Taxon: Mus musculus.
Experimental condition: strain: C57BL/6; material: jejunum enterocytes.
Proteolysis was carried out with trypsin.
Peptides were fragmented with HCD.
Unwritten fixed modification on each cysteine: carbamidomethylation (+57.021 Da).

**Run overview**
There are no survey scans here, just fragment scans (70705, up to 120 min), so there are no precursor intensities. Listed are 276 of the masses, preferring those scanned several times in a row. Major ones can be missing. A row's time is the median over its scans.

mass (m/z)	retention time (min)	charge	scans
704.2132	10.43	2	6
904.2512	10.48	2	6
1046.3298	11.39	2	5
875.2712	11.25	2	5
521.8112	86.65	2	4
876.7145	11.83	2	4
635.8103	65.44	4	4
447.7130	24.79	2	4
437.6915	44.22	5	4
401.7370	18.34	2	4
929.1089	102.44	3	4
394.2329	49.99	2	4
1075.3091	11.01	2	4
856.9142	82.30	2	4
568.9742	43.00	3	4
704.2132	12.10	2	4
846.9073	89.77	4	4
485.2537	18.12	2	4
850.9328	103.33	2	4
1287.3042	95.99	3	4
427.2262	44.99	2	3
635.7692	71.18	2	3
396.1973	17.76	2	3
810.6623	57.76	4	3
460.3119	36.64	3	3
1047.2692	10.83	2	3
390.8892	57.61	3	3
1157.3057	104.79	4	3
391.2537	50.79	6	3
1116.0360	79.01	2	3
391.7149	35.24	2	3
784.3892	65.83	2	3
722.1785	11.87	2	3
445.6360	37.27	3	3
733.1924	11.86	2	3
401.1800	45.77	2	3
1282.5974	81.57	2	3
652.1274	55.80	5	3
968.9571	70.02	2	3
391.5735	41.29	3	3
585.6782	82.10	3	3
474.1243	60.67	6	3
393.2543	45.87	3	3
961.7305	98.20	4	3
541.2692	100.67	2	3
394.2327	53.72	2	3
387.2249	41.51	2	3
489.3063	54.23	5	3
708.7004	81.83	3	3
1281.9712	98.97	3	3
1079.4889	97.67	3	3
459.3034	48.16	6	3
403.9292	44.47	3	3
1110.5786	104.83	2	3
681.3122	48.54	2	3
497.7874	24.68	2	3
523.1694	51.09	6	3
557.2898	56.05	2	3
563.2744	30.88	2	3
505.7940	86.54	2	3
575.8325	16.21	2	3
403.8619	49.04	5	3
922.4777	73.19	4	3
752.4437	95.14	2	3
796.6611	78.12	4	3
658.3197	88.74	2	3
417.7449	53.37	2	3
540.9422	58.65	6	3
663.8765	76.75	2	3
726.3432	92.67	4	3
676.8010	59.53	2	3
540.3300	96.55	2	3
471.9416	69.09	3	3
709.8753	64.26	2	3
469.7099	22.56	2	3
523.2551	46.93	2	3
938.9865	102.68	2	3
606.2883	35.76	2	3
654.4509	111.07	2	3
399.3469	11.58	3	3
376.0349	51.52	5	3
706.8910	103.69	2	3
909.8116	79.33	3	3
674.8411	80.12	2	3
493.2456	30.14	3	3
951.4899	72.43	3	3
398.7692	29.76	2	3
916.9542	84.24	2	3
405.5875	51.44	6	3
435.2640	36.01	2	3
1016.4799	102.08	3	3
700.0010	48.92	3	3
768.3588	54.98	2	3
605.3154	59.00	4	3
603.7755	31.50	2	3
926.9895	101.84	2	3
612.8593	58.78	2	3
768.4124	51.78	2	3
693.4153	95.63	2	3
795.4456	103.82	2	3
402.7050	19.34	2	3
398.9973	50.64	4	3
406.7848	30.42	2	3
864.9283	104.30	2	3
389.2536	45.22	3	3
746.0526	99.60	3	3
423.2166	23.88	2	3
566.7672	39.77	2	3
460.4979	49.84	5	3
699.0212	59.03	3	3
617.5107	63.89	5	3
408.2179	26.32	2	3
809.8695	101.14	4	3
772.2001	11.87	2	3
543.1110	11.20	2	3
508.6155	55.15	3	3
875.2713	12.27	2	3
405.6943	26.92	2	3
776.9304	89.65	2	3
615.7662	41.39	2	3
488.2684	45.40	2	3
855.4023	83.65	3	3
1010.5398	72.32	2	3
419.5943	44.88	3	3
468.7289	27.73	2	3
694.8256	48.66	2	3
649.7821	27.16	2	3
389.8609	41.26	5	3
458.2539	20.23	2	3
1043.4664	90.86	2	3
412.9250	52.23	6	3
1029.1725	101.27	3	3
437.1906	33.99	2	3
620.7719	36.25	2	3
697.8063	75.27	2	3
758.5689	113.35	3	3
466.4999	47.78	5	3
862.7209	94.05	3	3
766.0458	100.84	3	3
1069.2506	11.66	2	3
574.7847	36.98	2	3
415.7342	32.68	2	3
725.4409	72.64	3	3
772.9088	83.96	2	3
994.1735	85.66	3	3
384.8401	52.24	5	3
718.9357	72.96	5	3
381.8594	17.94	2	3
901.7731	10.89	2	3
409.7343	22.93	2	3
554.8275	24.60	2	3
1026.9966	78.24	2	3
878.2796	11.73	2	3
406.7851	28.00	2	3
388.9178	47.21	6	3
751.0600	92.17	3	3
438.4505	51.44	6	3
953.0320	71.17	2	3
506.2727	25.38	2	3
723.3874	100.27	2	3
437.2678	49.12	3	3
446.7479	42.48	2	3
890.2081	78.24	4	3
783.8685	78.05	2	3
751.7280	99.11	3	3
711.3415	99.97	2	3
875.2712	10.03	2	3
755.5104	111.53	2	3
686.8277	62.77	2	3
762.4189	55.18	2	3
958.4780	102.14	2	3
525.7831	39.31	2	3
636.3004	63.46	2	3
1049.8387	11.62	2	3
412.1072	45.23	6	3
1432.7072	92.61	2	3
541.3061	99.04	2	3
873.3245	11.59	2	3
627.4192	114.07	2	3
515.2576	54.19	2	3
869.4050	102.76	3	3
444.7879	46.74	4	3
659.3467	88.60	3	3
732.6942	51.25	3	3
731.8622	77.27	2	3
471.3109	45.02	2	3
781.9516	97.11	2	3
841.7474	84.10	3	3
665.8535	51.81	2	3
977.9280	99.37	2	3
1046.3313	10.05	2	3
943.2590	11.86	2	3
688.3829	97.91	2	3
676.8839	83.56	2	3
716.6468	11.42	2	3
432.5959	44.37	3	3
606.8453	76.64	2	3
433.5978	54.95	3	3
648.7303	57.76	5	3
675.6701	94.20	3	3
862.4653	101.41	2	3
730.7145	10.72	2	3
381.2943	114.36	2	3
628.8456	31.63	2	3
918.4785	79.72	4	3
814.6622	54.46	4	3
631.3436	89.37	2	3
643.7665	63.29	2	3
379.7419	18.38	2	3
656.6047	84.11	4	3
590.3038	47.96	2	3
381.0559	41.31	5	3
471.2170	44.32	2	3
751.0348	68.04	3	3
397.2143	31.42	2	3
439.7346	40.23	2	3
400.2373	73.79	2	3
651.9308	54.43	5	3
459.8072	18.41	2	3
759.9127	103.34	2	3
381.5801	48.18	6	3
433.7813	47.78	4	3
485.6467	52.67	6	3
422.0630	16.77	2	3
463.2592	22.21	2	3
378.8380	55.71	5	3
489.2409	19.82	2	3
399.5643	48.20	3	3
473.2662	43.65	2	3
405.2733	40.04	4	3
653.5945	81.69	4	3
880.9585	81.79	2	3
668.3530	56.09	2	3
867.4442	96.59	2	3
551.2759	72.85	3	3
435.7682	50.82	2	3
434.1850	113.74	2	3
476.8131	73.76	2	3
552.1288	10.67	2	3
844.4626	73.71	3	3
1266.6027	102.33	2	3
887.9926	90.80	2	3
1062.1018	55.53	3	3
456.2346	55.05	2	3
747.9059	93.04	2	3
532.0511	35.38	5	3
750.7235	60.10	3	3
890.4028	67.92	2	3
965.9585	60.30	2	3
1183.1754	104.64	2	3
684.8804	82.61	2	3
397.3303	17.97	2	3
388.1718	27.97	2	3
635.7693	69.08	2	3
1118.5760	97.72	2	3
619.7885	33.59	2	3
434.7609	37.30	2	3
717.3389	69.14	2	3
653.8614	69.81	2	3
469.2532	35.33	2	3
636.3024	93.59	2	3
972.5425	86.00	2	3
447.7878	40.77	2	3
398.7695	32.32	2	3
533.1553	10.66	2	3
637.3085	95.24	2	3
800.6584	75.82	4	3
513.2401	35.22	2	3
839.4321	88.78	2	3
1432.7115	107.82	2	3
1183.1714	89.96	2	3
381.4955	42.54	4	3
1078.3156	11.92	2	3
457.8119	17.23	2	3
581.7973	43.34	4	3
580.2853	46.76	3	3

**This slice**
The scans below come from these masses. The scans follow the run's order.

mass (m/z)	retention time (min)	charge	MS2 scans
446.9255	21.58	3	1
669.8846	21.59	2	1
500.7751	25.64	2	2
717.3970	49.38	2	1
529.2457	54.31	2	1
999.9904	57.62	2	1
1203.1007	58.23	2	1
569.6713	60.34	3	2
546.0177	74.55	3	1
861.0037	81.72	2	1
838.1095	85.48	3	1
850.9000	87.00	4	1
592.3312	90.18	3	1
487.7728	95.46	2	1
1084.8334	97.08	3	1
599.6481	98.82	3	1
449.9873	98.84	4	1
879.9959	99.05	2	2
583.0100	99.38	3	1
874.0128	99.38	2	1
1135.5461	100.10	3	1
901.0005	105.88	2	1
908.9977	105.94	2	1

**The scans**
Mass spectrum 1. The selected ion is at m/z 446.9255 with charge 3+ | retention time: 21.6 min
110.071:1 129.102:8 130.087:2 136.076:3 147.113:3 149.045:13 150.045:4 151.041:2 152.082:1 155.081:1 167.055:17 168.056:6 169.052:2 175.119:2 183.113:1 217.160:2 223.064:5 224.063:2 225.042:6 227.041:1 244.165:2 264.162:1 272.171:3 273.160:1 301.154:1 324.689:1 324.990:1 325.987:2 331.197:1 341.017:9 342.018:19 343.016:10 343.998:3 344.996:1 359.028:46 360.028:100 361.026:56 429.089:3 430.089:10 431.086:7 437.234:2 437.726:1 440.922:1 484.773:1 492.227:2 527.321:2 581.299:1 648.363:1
Suggested sequence: EIKPSEKPVSPK [0.90]
Labelled peaks: 147.113 (y1), 244.165 (y2), 331.197 (y3), 527.321 (y5), 264.162 (y5++), 484.773 (y9++), 129.102 (y1-H2O), 130.087 (y1-NH3), 440.922 (parent-H2O+++)

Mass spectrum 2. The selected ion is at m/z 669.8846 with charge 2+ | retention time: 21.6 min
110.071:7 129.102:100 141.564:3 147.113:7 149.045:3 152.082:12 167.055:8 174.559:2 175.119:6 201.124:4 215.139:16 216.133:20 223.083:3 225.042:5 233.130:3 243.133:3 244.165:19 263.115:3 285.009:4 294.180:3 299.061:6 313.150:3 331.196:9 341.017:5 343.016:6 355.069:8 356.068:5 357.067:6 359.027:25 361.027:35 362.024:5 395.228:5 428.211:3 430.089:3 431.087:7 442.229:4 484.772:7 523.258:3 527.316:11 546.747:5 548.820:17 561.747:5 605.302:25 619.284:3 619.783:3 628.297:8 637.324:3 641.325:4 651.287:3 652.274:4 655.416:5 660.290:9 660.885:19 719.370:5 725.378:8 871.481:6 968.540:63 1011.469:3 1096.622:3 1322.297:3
The same neutral mass as scan 1, in a different charge state and at about the same time. The peaks in common include that scan's y1, y2, y3, y5 and y9++.
Suggested sequence: EIKPSEKPVSPK [0.99]
Labelled peaks: 147.113 (y1), 244.165 (y2), 331.196 (y3), 527.316 (y5), 655.416 (y6), 871.481 (y8), 968.540 (y9), 484.772 (y9++), 1096.622 (y10), 548.820 (y10++), 243.133 (b2), 129.102 (y1-H2O), 215.139 (a2), 660.885 (parent-H2O++), 442.229 (int(KPSE))

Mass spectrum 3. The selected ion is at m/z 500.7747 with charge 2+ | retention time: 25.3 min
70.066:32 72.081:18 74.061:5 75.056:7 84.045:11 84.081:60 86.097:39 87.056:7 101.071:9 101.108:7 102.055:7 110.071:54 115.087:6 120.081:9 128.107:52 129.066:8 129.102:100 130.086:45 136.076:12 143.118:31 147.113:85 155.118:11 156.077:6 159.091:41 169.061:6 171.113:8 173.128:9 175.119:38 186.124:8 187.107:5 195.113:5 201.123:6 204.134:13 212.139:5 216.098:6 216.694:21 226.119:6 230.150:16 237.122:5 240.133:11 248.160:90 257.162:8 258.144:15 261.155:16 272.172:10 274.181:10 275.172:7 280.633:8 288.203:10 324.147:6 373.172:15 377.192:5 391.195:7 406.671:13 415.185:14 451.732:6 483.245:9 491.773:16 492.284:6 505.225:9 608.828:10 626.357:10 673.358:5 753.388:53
Suggested sequence: [Delta:H(2)C(2)]-VGGRLEDTK [0.30]; anything else [0.70]
Labelled peaks: 147.113 (y1), 248.160 (y2), 240.133 (b3), 753.388 (b7), 129.102 (y1-H2O), 130.086 (y1-NH3), 230.150 (y2-H2O), 155.118 (a2), 212.139 (a3), 491.773 (parent-H2O++), 72.081 (V immonium), 74.061 (T immonium), 84.045 (E-H2O immonium), 84.081 (K-NH3 immonium), 86.097 (L/I immonium), 101.108 (K immonium), 102.055 (E immonium)

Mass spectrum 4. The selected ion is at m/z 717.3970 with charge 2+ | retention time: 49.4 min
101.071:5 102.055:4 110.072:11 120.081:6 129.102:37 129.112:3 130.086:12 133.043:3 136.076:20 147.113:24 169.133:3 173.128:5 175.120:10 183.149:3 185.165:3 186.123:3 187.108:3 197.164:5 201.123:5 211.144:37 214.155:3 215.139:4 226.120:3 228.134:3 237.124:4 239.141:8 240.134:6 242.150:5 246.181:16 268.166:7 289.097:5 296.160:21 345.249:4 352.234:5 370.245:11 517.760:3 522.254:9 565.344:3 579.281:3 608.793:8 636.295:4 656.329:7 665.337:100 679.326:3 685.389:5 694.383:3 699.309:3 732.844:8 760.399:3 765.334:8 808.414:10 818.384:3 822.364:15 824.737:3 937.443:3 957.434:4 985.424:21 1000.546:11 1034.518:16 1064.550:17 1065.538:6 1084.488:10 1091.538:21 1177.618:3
Suggested sequence: KQIPCIVSM[Oxidation]LTK [0.90]
Labelled peaks: 147.113 (y1), 694.383 (y6), 1064.550 (y9), 1177.618 (y10), 370.245 (b3), 129.102 (y1-H2O), 130.086 (y1-NH3), 1000.546 (y9-CH4SO), 240.134 (b2-NH3), 352.234 (b3-H2O), 101.071 (Q immonium), 133.043 (C(cam) immonium)

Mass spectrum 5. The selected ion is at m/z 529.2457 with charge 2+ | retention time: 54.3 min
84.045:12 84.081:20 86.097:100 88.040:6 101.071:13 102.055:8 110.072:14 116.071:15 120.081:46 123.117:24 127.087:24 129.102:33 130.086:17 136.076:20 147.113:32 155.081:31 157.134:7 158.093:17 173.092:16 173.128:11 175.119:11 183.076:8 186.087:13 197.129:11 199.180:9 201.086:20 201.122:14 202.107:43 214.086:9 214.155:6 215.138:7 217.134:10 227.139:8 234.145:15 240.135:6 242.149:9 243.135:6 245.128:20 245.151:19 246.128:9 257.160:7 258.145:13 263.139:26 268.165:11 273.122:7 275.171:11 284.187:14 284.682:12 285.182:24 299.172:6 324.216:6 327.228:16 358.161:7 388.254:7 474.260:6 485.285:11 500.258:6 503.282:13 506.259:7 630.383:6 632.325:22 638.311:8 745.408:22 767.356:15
Suggested sequence: no peptide assigned

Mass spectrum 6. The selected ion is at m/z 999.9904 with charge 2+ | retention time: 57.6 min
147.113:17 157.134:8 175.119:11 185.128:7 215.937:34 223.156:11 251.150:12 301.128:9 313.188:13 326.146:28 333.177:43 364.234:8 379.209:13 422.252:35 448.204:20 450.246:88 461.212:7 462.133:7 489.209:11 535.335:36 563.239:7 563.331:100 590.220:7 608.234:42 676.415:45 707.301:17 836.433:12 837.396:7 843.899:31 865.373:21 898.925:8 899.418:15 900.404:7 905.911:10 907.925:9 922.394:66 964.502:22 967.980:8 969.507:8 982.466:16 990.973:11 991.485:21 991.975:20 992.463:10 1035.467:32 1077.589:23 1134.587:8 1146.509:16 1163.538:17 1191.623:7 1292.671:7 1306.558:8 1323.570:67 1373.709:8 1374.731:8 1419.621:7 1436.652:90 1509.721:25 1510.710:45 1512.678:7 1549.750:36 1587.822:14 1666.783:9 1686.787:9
Suggested sequence: ALQHIICQLGGTVCDGEK [0.99]
Labelled peaks: 147.113 (y1), 333.177 (y3), 448.204 (y4), 608.234 (y5), 707.301 (y6), 865.373 (y8), 922.394 (y9), 1035.467 (y10), 1163.538 (y11), 1323.570 (y12), 1436.652 (y13), 1549.750 (y14), 1686.787 (y15), 843.899 (y15++), 907.925 (y16++), 185.128 (b2), 313.188 (b3), 450.246 (b4), 563.331 (b5), 676.415 (b6), 836.433 (b7), 964.502 (b8), 1077.589 (b9), 1191.623 (b11), 1292.671 (b12), 1666.783 (b15), 590.220 (y5-H2O), 1146.509 (y11-NH3), 1306.558 (y12-NH3), 1419.621 (y13-NH3), 898.925 (y16-H2O++), 899.418 (y16-NH3++), 1374.731 (b13-NH3), 157.134 (a2), 422.252 (a4), 535.335 (a5), 990.973 (parent-H2O++), 991.485 (parent-NH3++), 223.156 (int(HI-CO)), 251.150 (int(HI)), 364.234 (int(HII)), 379.209 (int(LQH))

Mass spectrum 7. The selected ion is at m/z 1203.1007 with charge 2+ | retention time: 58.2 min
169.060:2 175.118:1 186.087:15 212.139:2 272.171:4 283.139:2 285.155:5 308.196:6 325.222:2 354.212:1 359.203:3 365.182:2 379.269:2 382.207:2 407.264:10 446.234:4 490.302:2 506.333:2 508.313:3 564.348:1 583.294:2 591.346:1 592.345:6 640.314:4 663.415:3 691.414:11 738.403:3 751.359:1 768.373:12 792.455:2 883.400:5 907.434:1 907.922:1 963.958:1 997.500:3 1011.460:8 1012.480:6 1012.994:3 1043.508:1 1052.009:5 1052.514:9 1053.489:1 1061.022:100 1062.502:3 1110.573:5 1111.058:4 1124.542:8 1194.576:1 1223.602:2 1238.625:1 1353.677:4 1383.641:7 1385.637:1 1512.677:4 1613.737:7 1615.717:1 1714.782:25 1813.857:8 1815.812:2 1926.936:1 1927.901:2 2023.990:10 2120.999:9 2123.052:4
Suggested sequence: GQVPPLVTTECVIQDQGHSSPR [0.99]
Labelled peaks: 175.118 (y1), 272.171 (y2), 359.203 (y3), 446.234 (y4), 583.294 (y5), 640.314 (y6), 768.373 (y7), 883.400 (y8), 1011.460 (y9), 1124.542 (y10), 1223.602 (y11), 1383.641 (y12), 1512.677 (y13), 1613.737 (y14), 1714.782 (y15), 1813.857 (y16), 907.434 (y16++), 1926.936 (y17), 963.958 (y17++), 2023.990 (y18), 1061.022 (y19++), 186.087 (b2), 285.155 (b3), 382.207 (b4), 592.345 (b6), 691.414 (b7), 792.455 (b8), 1052.009 (y19-H2O++), 1052.514 (y19-NH3++), 169.060 (b2-NH3), 365.182 (b4-NH3), 354.212 (a4), 564.348 (a6), 663.415 (a7), 1194.576 (parent-NH3++), 308.196 (int(PPL)), 407.264 (int(VPPL)), 508.313 (int(PPLVT))

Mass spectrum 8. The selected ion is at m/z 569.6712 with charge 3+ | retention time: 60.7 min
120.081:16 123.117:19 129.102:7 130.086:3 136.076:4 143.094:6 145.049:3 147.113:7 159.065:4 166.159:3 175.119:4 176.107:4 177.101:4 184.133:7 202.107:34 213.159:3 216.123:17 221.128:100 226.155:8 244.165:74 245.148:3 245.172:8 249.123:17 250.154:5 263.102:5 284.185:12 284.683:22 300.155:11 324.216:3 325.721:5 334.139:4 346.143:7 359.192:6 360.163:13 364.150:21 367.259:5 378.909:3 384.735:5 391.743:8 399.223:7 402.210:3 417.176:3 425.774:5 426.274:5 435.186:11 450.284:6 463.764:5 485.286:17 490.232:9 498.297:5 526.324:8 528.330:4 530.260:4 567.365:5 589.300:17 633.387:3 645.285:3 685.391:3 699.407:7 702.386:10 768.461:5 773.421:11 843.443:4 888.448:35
Suggested sequence: no reliable match
Some peaks fit a peptide that may have been co-isolated: TFDAIVMDPK, charge 2, m/z 568.79; its peaks: 147.113 (y1), 244.165 (y2), 249.123 (b2), 359.192 (y3), 364.150 (b3), 435.186 (b4), 490.232 (y4), 589.300 (y5), 702.386 (y6), 773.421 (y7), 888.448 (y8)

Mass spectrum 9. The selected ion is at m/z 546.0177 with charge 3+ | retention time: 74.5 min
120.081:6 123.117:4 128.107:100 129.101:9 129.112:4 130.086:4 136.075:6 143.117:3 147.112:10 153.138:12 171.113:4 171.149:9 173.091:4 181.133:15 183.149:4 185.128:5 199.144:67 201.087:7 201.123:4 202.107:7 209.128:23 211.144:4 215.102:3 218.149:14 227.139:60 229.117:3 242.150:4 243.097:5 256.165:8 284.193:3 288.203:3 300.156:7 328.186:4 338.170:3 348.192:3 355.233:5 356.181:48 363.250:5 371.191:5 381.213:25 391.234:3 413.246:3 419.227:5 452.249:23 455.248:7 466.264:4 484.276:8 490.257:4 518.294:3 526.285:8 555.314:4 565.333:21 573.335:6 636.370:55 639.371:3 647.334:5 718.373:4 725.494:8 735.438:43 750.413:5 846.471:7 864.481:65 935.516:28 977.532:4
Suggested sequence: LAKPLSSLTPLILAAK [0.65]; LAKPLSSLTPLIIAAK [0.20]
The sequence fits with Ile and with Leu.
Labelled peaks for the first candidate: 147.112 (y1), 218.149 (y2), 725.494 (y7), 363.250 (y7++), 185.128 (b2), 129.101 (y1-H2O), 130.086 (y1-NH3), 201.123 (y2-NH3)

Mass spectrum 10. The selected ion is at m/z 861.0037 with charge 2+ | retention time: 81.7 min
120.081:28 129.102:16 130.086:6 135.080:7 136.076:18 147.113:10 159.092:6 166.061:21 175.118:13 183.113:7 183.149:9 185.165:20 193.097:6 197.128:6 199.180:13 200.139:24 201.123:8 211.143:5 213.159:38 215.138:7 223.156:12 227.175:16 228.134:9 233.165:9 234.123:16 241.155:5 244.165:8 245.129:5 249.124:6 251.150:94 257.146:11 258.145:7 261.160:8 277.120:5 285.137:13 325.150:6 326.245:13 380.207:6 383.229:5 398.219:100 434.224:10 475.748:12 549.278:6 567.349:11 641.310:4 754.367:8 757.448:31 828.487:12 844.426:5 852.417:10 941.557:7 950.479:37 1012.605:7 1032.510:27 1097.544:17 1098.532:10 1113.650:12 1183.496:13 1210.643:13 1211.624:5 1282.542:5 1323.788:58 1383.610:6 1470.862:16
Suggested sequence: IHFPITALAPIISAEK [0.99]
Labelled peaks: 147.113 (y1), 434.224 (y4), 757.448 (y7), 828.487 (y8), 1012.605 (y10), 1113.650 (y11), 1323.788 (y13), 1470.862 (y14), 251.150 (b2), 398.219 (b3), 129.102 (y1-H2O), 130.086 (y1-NH3), 258.145 (y2-H2O), 380.207 (b3-H2O), 223.156 (a2), 183.113 (int(IS-H2O)), 183.149 (int(PI-CO)), 197.128 (int(IT-H2O)), 199.180 (int(II-CO)), 201.123 (int(IS)), 211.143 (int(PI)), 215.138 (int(IT)), 227.175 (int(II)), 245.129 (int(FP)), 285.137 (int(HF)), 383.229 (int(PITA)), 567.349 (int(PITALA)), 120.081 (F immonium)

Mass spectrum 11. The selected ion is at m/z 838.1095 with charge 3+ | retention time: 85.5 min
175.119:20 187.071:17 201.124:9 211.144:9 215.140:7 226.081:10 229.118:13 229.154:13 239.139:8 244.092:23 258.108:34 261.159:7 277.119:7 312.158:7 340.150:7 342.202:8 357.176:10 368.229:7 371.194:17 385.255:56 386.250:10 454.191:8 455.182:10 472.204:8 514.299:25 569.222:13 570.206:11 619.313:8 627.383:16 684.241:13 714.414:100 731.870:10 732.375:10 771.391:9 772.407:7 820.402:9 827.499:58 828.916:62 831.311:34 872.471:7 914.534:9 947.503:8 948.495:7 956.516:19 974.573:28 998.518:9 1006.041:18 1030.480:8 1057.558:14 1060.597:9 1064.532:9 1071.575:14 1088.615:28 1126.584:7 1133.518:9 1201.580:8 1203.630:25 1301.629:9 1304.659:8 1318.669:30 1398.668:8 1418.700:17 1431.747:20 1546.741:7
Suggested sequence: DAALMVTNDGATILKNIGVDNPAAK [0.90]
Labelled peaks: 771.391 (y8), 998.518 (y10), 956.516 (y19++), 1006.041 (y20++), 1071.575 (y21++), 187.071 (b2), 258.108 (b3), 371.194 (b4), 201.124 (y2-NH3), 368.229 (y4-H2O), 947.503 (y19-H2O++)

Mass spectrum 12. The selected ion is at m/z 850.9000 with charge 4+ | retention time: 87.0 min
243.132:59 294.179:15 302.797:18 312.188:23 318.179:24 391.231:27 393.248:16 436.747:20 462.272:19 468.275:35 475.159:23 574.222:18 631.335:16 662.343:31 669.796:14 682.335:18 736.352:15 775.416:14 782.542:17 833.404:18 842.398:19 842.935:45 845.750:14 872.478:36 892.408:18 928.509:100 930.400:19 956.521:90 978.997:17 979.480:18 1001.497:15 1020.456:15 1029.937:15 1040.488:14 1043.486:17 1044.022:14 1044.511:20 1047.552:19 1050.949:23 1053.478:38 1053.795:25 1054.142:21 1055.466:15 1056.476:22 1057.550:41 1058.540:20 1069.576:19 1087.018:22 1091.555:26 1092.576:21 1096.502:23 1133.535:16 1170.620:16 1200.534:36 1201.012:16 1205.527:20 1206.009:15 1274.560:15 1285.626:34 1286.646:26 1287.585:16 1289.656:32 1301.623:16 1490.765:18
Suggested sequence: IEVEQALAHPYLEQYYDPSDEPIAEAPFK + a potassium ion in place of a proton (+37.956 Da) (site open) [0.40]; anything else [0.60]
Labelled peaks: 294.179 (y2), 391.231 (y3), 462.272 (y4), 662.343 (y6), 775.416 (y7), 872.478 (y8), 436.747 (y8++), 1056.476 (y18++), 1020.456 (y26+++), 1053.478 (y27+++), 1096.502 (y28+++), 243.132 (b2), 892.408 (b8), 1050.949 (b17++), 1200.534 (b20++)

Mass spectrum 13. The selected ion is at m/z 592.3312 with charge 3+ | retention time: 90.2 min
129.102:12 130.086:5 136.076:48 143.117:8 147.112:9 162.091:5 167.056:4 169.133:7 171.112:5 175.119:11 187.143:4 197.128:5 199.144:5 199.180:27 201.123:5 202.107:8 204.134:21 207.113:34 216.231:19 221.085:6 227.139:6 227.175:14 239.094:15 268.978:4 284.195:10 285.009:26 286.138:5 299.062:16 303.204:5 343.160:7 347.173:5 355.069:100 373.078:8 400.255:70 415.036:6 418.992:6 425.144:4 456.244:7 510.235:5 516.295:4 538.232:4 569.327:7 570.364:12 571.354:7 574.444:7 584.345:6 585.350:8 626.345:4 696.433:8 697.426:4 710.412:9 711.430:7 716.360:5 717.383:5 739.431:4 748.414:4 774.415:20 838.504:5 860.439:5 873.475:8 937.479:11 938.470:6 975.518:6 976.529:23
Suggested sequence: ILGLGDLGVYGM[Oxidation]GIPVGK [0.99]
Labelled peaks: 147.112 (y1), 204.134 (y2), 303.204 (y3), 400.255 (y4), 570.364 (y6), 717.383 (y7), 774.415 (y8), 937.479 (y9), 227.175 (b2), 284.195 (b3), 569.327 (b6), 739.431 (b8), 838.504 (b9), 129.102 (y1-H2O), 130.086 (y1-NH3), 710.412 (y8-CH4SO), 873.475 (y9-CH4SO), 199.180 (a2), 286.138 (int(LGD)), 343.160 (int(GLGD)), 425.144 (int(YGM[Oxidation]G)), 136.076 (Y immonium)

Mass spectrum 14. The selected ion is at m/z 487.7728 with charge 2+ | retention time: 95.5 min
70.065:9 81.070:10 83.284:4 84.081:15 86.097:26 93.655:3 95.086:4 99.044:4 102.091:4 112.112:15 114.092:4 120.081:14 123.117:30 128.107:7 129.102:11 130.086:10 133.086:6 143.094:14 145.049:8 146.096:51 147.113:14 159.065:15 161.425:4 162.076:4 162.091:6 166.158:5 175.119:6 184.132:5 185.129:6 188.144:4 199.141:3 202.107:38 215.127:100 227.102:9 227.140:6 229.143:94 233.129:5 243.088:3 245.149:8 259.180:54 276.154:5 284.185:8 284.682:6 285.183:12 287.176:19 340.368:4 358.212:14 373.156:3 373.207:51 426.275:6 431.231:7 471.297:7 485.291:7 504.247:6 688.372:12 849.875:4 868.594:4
Suggested sequence: [Delta:H(2)C(2)]-IFALMPEK [0.85]; anything else [0.15]
Labelled peaks: 147.113 (y1), 276.154 (y2), 373.207 (y3), 504.247 (y4), 688.372 (y6), 287.176 (b2), 358.212 (b3), 471.297 (b4), 129.102 (y1-H2O), 130.086 (y1-NH3), 112.112 (a1), 259.180 (a2), 70.065 (P immonium), 84.081 (K-NH3 immonium), 86.097 (L/I immonium), 120.081 (F immonium)

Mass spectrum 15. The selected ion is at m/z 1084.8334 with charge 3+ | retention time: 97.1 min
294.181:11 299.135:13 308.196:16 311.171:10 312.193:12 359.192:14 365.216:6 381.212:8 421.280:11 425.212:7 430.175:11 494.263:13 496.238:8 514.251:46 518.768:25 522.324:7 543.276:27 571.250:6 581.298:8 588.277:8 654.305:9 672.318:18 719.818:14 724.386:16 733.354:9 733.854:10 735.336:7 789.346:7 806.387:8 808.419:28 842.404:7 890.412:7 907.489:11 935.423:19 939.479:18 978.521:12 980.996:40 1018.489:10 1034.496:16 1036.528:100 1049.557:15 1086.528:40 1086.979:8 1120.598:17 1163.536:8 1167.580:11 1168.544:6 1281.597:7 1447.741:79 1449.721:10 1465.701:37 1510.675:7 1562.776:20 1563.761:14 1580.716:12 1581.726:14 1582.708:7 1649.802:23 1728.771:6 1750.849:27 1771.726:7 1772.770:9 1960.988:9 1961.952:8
Suggested sequence: unassigned

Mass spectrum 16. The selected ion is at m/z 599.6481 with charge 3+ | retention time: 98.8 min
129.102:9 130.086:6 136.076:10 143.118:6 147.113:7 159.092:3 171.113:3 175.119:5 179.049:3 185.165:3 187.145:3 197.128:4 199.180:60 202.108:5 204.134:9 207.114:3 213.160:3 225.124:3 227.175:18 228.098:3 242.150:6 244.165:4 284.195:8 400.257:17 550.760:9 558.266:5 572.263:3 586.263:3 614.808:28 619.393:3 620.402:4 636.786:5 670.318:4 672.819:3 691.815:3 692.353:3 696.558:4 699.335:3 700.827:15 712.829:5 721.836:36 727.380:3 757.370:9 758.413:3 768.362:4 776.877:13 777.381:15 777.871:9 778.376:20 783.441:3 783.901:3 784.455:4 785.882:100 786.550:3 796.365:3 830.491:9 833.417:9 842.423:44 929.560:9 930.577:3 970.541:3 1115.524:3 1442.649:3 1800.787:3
Suggested sequence: no reliable match

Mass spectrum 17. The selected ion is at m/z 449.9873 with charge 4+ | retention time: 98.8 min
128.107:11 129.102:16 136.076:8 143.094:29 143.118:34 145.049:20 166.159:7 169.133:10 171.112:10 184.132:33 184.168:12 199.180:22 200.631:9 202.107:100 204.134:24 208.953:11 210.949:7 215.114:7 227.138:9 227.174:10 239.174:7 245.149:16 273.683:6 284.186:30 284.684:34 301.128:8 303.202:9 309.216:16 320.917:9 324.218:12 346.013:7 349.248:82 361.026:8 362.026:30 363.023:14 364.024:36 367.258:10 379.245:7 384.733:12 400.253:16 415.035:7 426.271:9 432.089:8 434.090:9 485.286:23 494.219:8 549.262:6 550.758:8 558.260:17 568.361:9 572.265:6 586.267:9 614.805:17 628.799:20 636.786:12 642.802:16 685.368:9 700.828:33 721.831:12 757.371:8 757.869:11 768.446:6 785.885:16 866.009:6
Suggested sequence: unidentified

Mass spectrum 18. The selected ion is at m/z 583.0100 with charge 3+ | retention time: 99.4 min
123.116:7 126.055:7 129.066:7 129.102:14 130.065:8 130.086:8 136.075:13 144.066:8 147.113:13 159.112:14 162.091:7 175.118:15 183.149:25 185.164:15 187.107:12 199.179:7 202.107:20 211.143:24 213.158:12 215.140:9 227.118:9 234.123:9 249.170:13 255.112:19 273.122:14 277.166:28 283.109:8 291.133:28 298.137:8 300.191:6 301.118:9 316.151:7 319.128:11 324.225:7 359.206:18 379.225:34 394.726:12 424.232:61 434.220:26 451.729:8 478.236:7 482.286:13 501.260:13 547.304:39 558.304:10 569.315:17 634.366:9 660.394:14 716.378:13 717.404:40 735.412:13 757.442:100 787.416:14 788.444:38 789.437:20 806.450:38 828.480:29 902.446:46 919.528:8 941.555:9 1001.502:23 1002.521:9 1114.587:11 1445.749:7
Relative to scan 10, the neutral mass is about 26.02 Da heavier. Recurring here: scan 10's y1, y4, y7 and y8. Shifted by that mass: that scan's b2 to 277.166, b3 to 424.232.
Suggested sequence: [Delta:H(2)C(2)]-IHFPITALAPIISAEK [0.90]
Labelled peaks: 147.113 (y1), 434.220 (y4), 547.304 (y5), 660.394 (y6), 757.442 (y7), 379.225 (y7++), 828.480 (y8), 941.555 (y9), 277.166 (b2), 424.232 (b3), 634.366 (b5), 735.412 (b6), 806.450 (b7), 919.528 (b8), 129.102 (y1-H2O), 130.086 (y1-NH3), 130.065 (y2-NH3++), 717.404 (b6-H2O), 359.206 (b6-H2O++), 788.444 (b7-H2O), 394.726 (b7-H2O++), 249.170 (a2), 183.149 (int(PI-CO)), 211.143 (int(PI)), 215.140 (int(IT)), 324.225 (int(PII))

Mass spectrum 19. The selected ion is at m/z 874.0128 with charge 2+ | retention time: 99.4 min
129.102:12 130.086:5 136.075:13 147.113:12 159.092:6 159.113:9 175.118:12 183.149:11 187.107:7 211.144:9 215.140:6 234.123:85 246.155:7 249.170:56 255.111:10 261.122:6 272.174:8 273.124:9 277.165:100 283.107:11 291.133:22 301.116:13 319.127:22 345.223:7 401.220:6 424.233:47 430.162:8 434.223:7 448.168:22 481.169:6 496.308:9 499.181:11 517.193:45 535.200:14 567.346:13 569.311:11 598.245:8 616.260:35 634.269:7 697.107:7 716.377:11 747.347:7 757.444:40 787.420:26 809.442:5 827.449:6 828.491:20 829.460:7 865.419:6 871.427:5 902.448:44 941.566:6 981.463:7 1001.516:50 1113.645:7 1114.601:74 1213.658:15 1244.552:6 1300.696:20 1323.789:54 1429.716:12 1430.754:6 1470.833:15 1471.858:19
Same neutral mass as scan 18, at another charge and at about the same time. Shared peaks include scan 18's b2, b3, y1, y4, y7 and y9.
Suggested sequence: [Delta:H(2)C(2)]-IHFPITALAPIISAEK [0.85]; anything else [0.15]
Labelled peaks: 147.113 (y1), 434.223 (y4), 757.444 (y7), 941.566 (y9), 1113.645 (y11), 1323.789 (y13), 277.165 (b2), 424.233 (b3), 1471.858 (b14), 129.102 (y1-H2O), 130.086 (y1-NH3), 249.170 (a2), 496.308 (int(PITAL)), 567.346 (int(PITALA))

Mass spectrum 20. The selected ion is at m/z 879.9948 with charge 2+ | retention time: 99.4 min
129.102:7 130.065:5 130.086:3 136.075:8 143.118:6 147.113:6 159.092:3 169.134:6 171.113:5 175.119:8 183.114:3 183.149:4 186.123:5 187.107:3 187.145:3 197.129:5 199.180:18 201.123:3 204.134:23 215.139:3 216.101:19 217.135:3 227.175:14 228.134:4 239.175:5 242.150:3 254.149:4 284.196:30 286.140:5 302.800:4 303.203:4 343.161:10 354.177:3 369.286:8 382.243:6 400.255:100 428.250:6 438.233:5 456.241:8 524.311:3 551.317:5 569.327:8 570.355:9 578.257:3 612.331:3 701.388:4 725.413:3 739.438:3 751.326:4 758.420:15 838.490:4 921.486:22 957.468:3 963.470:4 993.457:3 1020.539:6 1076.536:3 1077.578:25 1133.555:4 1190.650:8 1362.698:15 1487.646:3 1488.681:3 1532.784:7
Relative to scan 13, the neutral mass is about 16.00 Da lighter. Recurring here: that scan's b6, b8, b9, y1, y2, y3, y4 and y6. Moved by the same mass: that scan's y7 to 701.388, y8 to 758.420, y9 to 921.486.
Suggested sequence: ILGLGDLGVYGMGIPVGK [0.99]
Labelled peaks: 147.113 (y1), 204.134 (y2), 303.203 (y3), 400.255 (y4), 570.355 (y6), 701.388 (y7), 758.420 (y8), 921.486 (y9), 1020.539 (y10), 1077.578 (y11), 1190.650 (y12), 1362.698 (y14), 1532.784 (y16), 227.175 (b2), 284.196 (b3), 569.327 (b6), 739.438 (b8), 838.490 (b9), 129.102 (y1-H2O), 130.086 (y1-NH3), 186.123 (y2-H2O), 187.107 (y2-NH3), 382.243 (y4-H2O), 551.317 (b6-H2O), 199.180 (a2), 143.118 (int(LG-CO)), 169.134 (int(PV-CO)), 171.113 (int(LG)), 197.129 (int(PV)), 228.134 (int(GLG)), 254.149 (int(PVG)), 286.140 (int(LGD)), 343.161 (int(GLGD)), 136.075 (Y immonium)

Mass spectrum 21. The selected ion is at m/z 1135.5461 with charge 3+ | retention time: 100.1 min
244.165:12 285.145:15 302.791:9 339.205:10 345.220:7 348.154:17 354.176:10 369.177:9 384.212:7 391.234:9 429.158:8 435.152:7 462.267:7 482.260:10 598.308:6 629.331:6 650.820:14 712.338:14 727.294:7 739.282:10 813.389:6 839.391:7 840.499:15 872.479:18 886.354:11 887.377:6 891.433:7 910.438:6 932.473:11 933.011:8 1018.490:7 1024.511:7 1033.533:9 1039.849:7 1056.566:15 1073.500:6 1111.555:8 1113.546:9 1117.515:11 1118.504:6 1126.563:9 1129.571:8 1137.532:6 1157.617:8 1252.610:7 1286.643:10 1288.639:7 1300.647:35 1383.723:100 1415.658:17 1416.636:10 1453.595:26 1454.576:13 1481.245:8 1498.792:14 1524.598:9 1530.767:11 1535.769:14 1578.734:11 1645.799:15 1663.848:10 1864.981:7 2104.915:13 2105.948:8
Suggested sequence: [Acetyl]-IEVEQALAHPYLEQYYDPSDEPIAEAPFK [0.35]; anything else [0.65]
Labelled peaks: 391.234 (y3), 462.267 (y4), 872.479 (y8), 1300.647 (y12), 650.820 (y12++), 1415.658 (y13), 1578.734 (y14), 285.145 (b2), 384.212 (b3), 712.338 (b6), 1033.533 (b9), 1535.769 (b13), 1663.848 (b14), 1113.546 (b10-NH3), 1645.799 (b14-H2O), 369.177 (int(AEAP)), 429.158 (int(PSDE)), 482.260 (int(PIAEA))

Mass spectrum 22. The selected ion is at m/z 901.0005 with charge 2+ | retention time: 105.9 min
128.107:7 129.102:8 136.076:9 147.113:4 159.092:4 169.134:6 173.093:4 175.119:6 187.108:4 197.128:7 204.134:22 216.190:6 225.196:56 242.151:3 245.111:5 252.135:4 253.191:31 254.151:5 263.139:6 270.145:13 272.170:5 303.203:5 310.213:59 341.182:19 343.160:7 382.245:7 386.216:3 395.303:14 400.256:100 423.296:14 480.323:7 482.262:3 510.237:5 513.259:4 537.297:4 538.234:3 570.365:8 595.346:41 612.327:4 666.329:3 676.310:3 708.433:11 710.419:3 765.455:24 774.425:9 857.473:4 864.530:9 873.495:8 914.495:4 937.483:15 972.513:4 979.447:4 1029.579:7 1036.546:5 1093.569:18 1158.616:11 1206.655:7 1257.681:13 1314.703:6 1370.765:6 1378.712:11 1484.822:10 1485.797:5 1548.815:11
Compared with scan 13, this peptide measures about 26.01 Da heavier. The peaks in common include scan 13's y1, y2, y3, y4, y6, y8 and y9. Moved by the same mass: that scan's b2 to 253.191, b3 to 310.213, b6 to 595.346, b8 to 765.455, b9 to 864.530.
Suggested sequence: [Delta:H(2)C(2)]-ILGLGDLGVYGM[Oxidation]GIPVGK [0.90]
Labelled peaks: 147.113 (y1), 204.134 (y2), 303.203 (y3), 400.256 (y4), 570.365 (y6), 774.425 (y8), 937.483 (y9), 1036.546 (y10), 1093.569 (y11), 1206.655 (y12), 1378.712 (y14), 1548.815 (y16), 253.191 (b2), 310.213 (b3), 423.296 (b4), 480.323 (b5), 595.346 (b6), 708.433 (b7), 765.455 (b8), 864.530 (b9), 129.102 (y1-H2O), 187.108 (y2-NH3), 382.245 (y4-H2O), 710.419 (y8-CH4SO), 1029.579 (y11-CH4SO), 1257.681 (y13-CH4SO), 1314.703 (y14-CH4SO), 1484.822 (y16-CH4SO), 225.196 (a2), 395.303 (a4), 169.134 (int(PV-CO)), 197.128 (int(PV)), 254.151 (int(PVG)), 263.139 (int(VY)), 343.160 (int(GLGD)), 136.076 (Y immonium)

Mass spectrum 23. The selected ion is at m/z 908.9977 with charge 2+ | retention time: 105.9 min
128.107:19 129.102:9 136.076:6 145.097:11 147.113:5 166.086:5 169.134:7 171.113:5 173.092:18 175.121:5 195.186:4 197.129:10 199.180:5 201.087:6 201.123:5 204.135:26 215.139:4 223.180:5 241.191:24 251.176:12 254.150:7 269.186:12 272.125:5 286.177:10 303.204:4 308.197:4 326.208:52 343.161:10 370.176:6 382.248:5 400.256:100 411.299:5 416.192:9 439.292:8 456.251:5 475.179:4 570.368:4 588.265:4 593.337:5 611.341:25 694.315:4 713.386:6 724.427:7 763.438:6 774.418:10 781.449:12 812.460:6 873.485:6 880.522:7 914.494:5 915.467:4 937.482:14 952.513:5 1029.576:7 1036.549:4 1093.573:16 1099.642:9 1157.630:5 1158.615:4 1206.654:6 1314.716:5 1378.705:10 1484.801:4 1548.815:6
Relative to scan 13, this peptide measures about 42.01 Da heavier. Recurring here: scan 13's y1, y2, y3, y4, y8 and y9. Moved by the same mass: scan 13's b2 to 269.186, b3 to 326.208, b6 to 611.341, b8 to 781.449, b9 to 880.522.
Suggested sequence: [Acetyl]-ILGLGDLGVYGM[Oxidation]GIPVGK [0.85]; anything else [0.15]
Labelled peaks: 147.113 (y1), 204.135 (y2), 303.204 (y3), 400.256 (y4), 774.418 (y8), 937.482 (y9), 1036.549 (y10), 1093.573 (y11), 1206.654 (y12), 1378.705 (y14), 1548.815 (y16), 269.186 (b2), 326.208 (b3), 439.292 (b4), 611.341 (b6), 724.427 (b7), 781.449 (b8), 880.522 (b9), 129.102 (y1-H2O), 286.177 (y3-NH3), 382.248 (y4-H2O), 873.485 (y9-CH4SO), 1029.576 (y11-CH4SO), 251.176 (b2-H2O), 308.197 (b3-H2O), 763.438 (b8-H2O), 128.107 (a1), 241.191 (a2), 411.299 (a4), 169.134 (int(PV-CO)), 171.113 (int(LG)), 197.129 (int(PV)), 254.150 (int(PVG)), 343.161 (int(GLGD)), 136.076 (Y immonium)

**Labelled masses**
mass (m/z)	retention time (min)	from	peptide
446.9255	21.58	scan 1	EIKPSEKPVSPK
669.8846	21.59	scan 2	EIKPSEKPVSPK
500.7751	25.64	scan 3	[Delta:H(2)C(2)]-VGGRLEDTK (only a guess)
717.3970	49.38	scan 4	KQIPCIVSM[Oxidation]LTK
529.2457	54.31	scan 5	unknown
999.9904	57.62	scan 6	ALQHIICQLGGTVCDGEK
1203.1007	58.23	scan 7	GQVPPLVTTECVIQDQGHSSPR
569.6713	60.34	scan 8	unknown
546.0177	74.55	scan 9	LAKPLSSLTPLILAAK (I or L uncertain)
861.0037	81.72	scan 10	IHFPITALAPIISAEK
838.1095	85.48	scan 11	DAALMVTNDGATILKNIGVDNPAAK
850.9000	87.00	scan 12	IEVEQALAHPYLEQYYDPSDEPIAEAPFK with a potassium ion in place of a proton (+37.956 Da); the site is not settled (only a guess)
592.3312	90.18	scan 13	ILGLGDLGVYGM[Oxidation]GIPVGK
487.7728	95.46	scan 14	[Delta:H(2)C(2)]-IFALMPEK
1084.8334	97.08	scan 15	unknown
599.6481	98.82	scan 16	unknown
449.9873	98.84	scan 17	unknown
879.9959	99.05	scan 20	ILGLGDLGVYGMGIPVGK
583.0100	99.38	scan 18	[Delta:H(2)C(2)]-IHFPITALAPIISAEK
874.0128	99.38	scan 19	[Delta:H(2)C(2)]-IHFPITALAPIISAEK
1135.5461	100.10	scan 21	[Acetyl]-IEVEQALAHPYLEQYYDPSDEPIAEAPFK (only a guess)
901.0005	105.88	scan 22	[Delta:H(2)C(2)]-ILGLGDLGVYGM[Oxidation]GIPVGK
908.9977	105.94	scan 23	[Acetyl]-ILGLGDLGVYGM[Oxidation]GIPVGK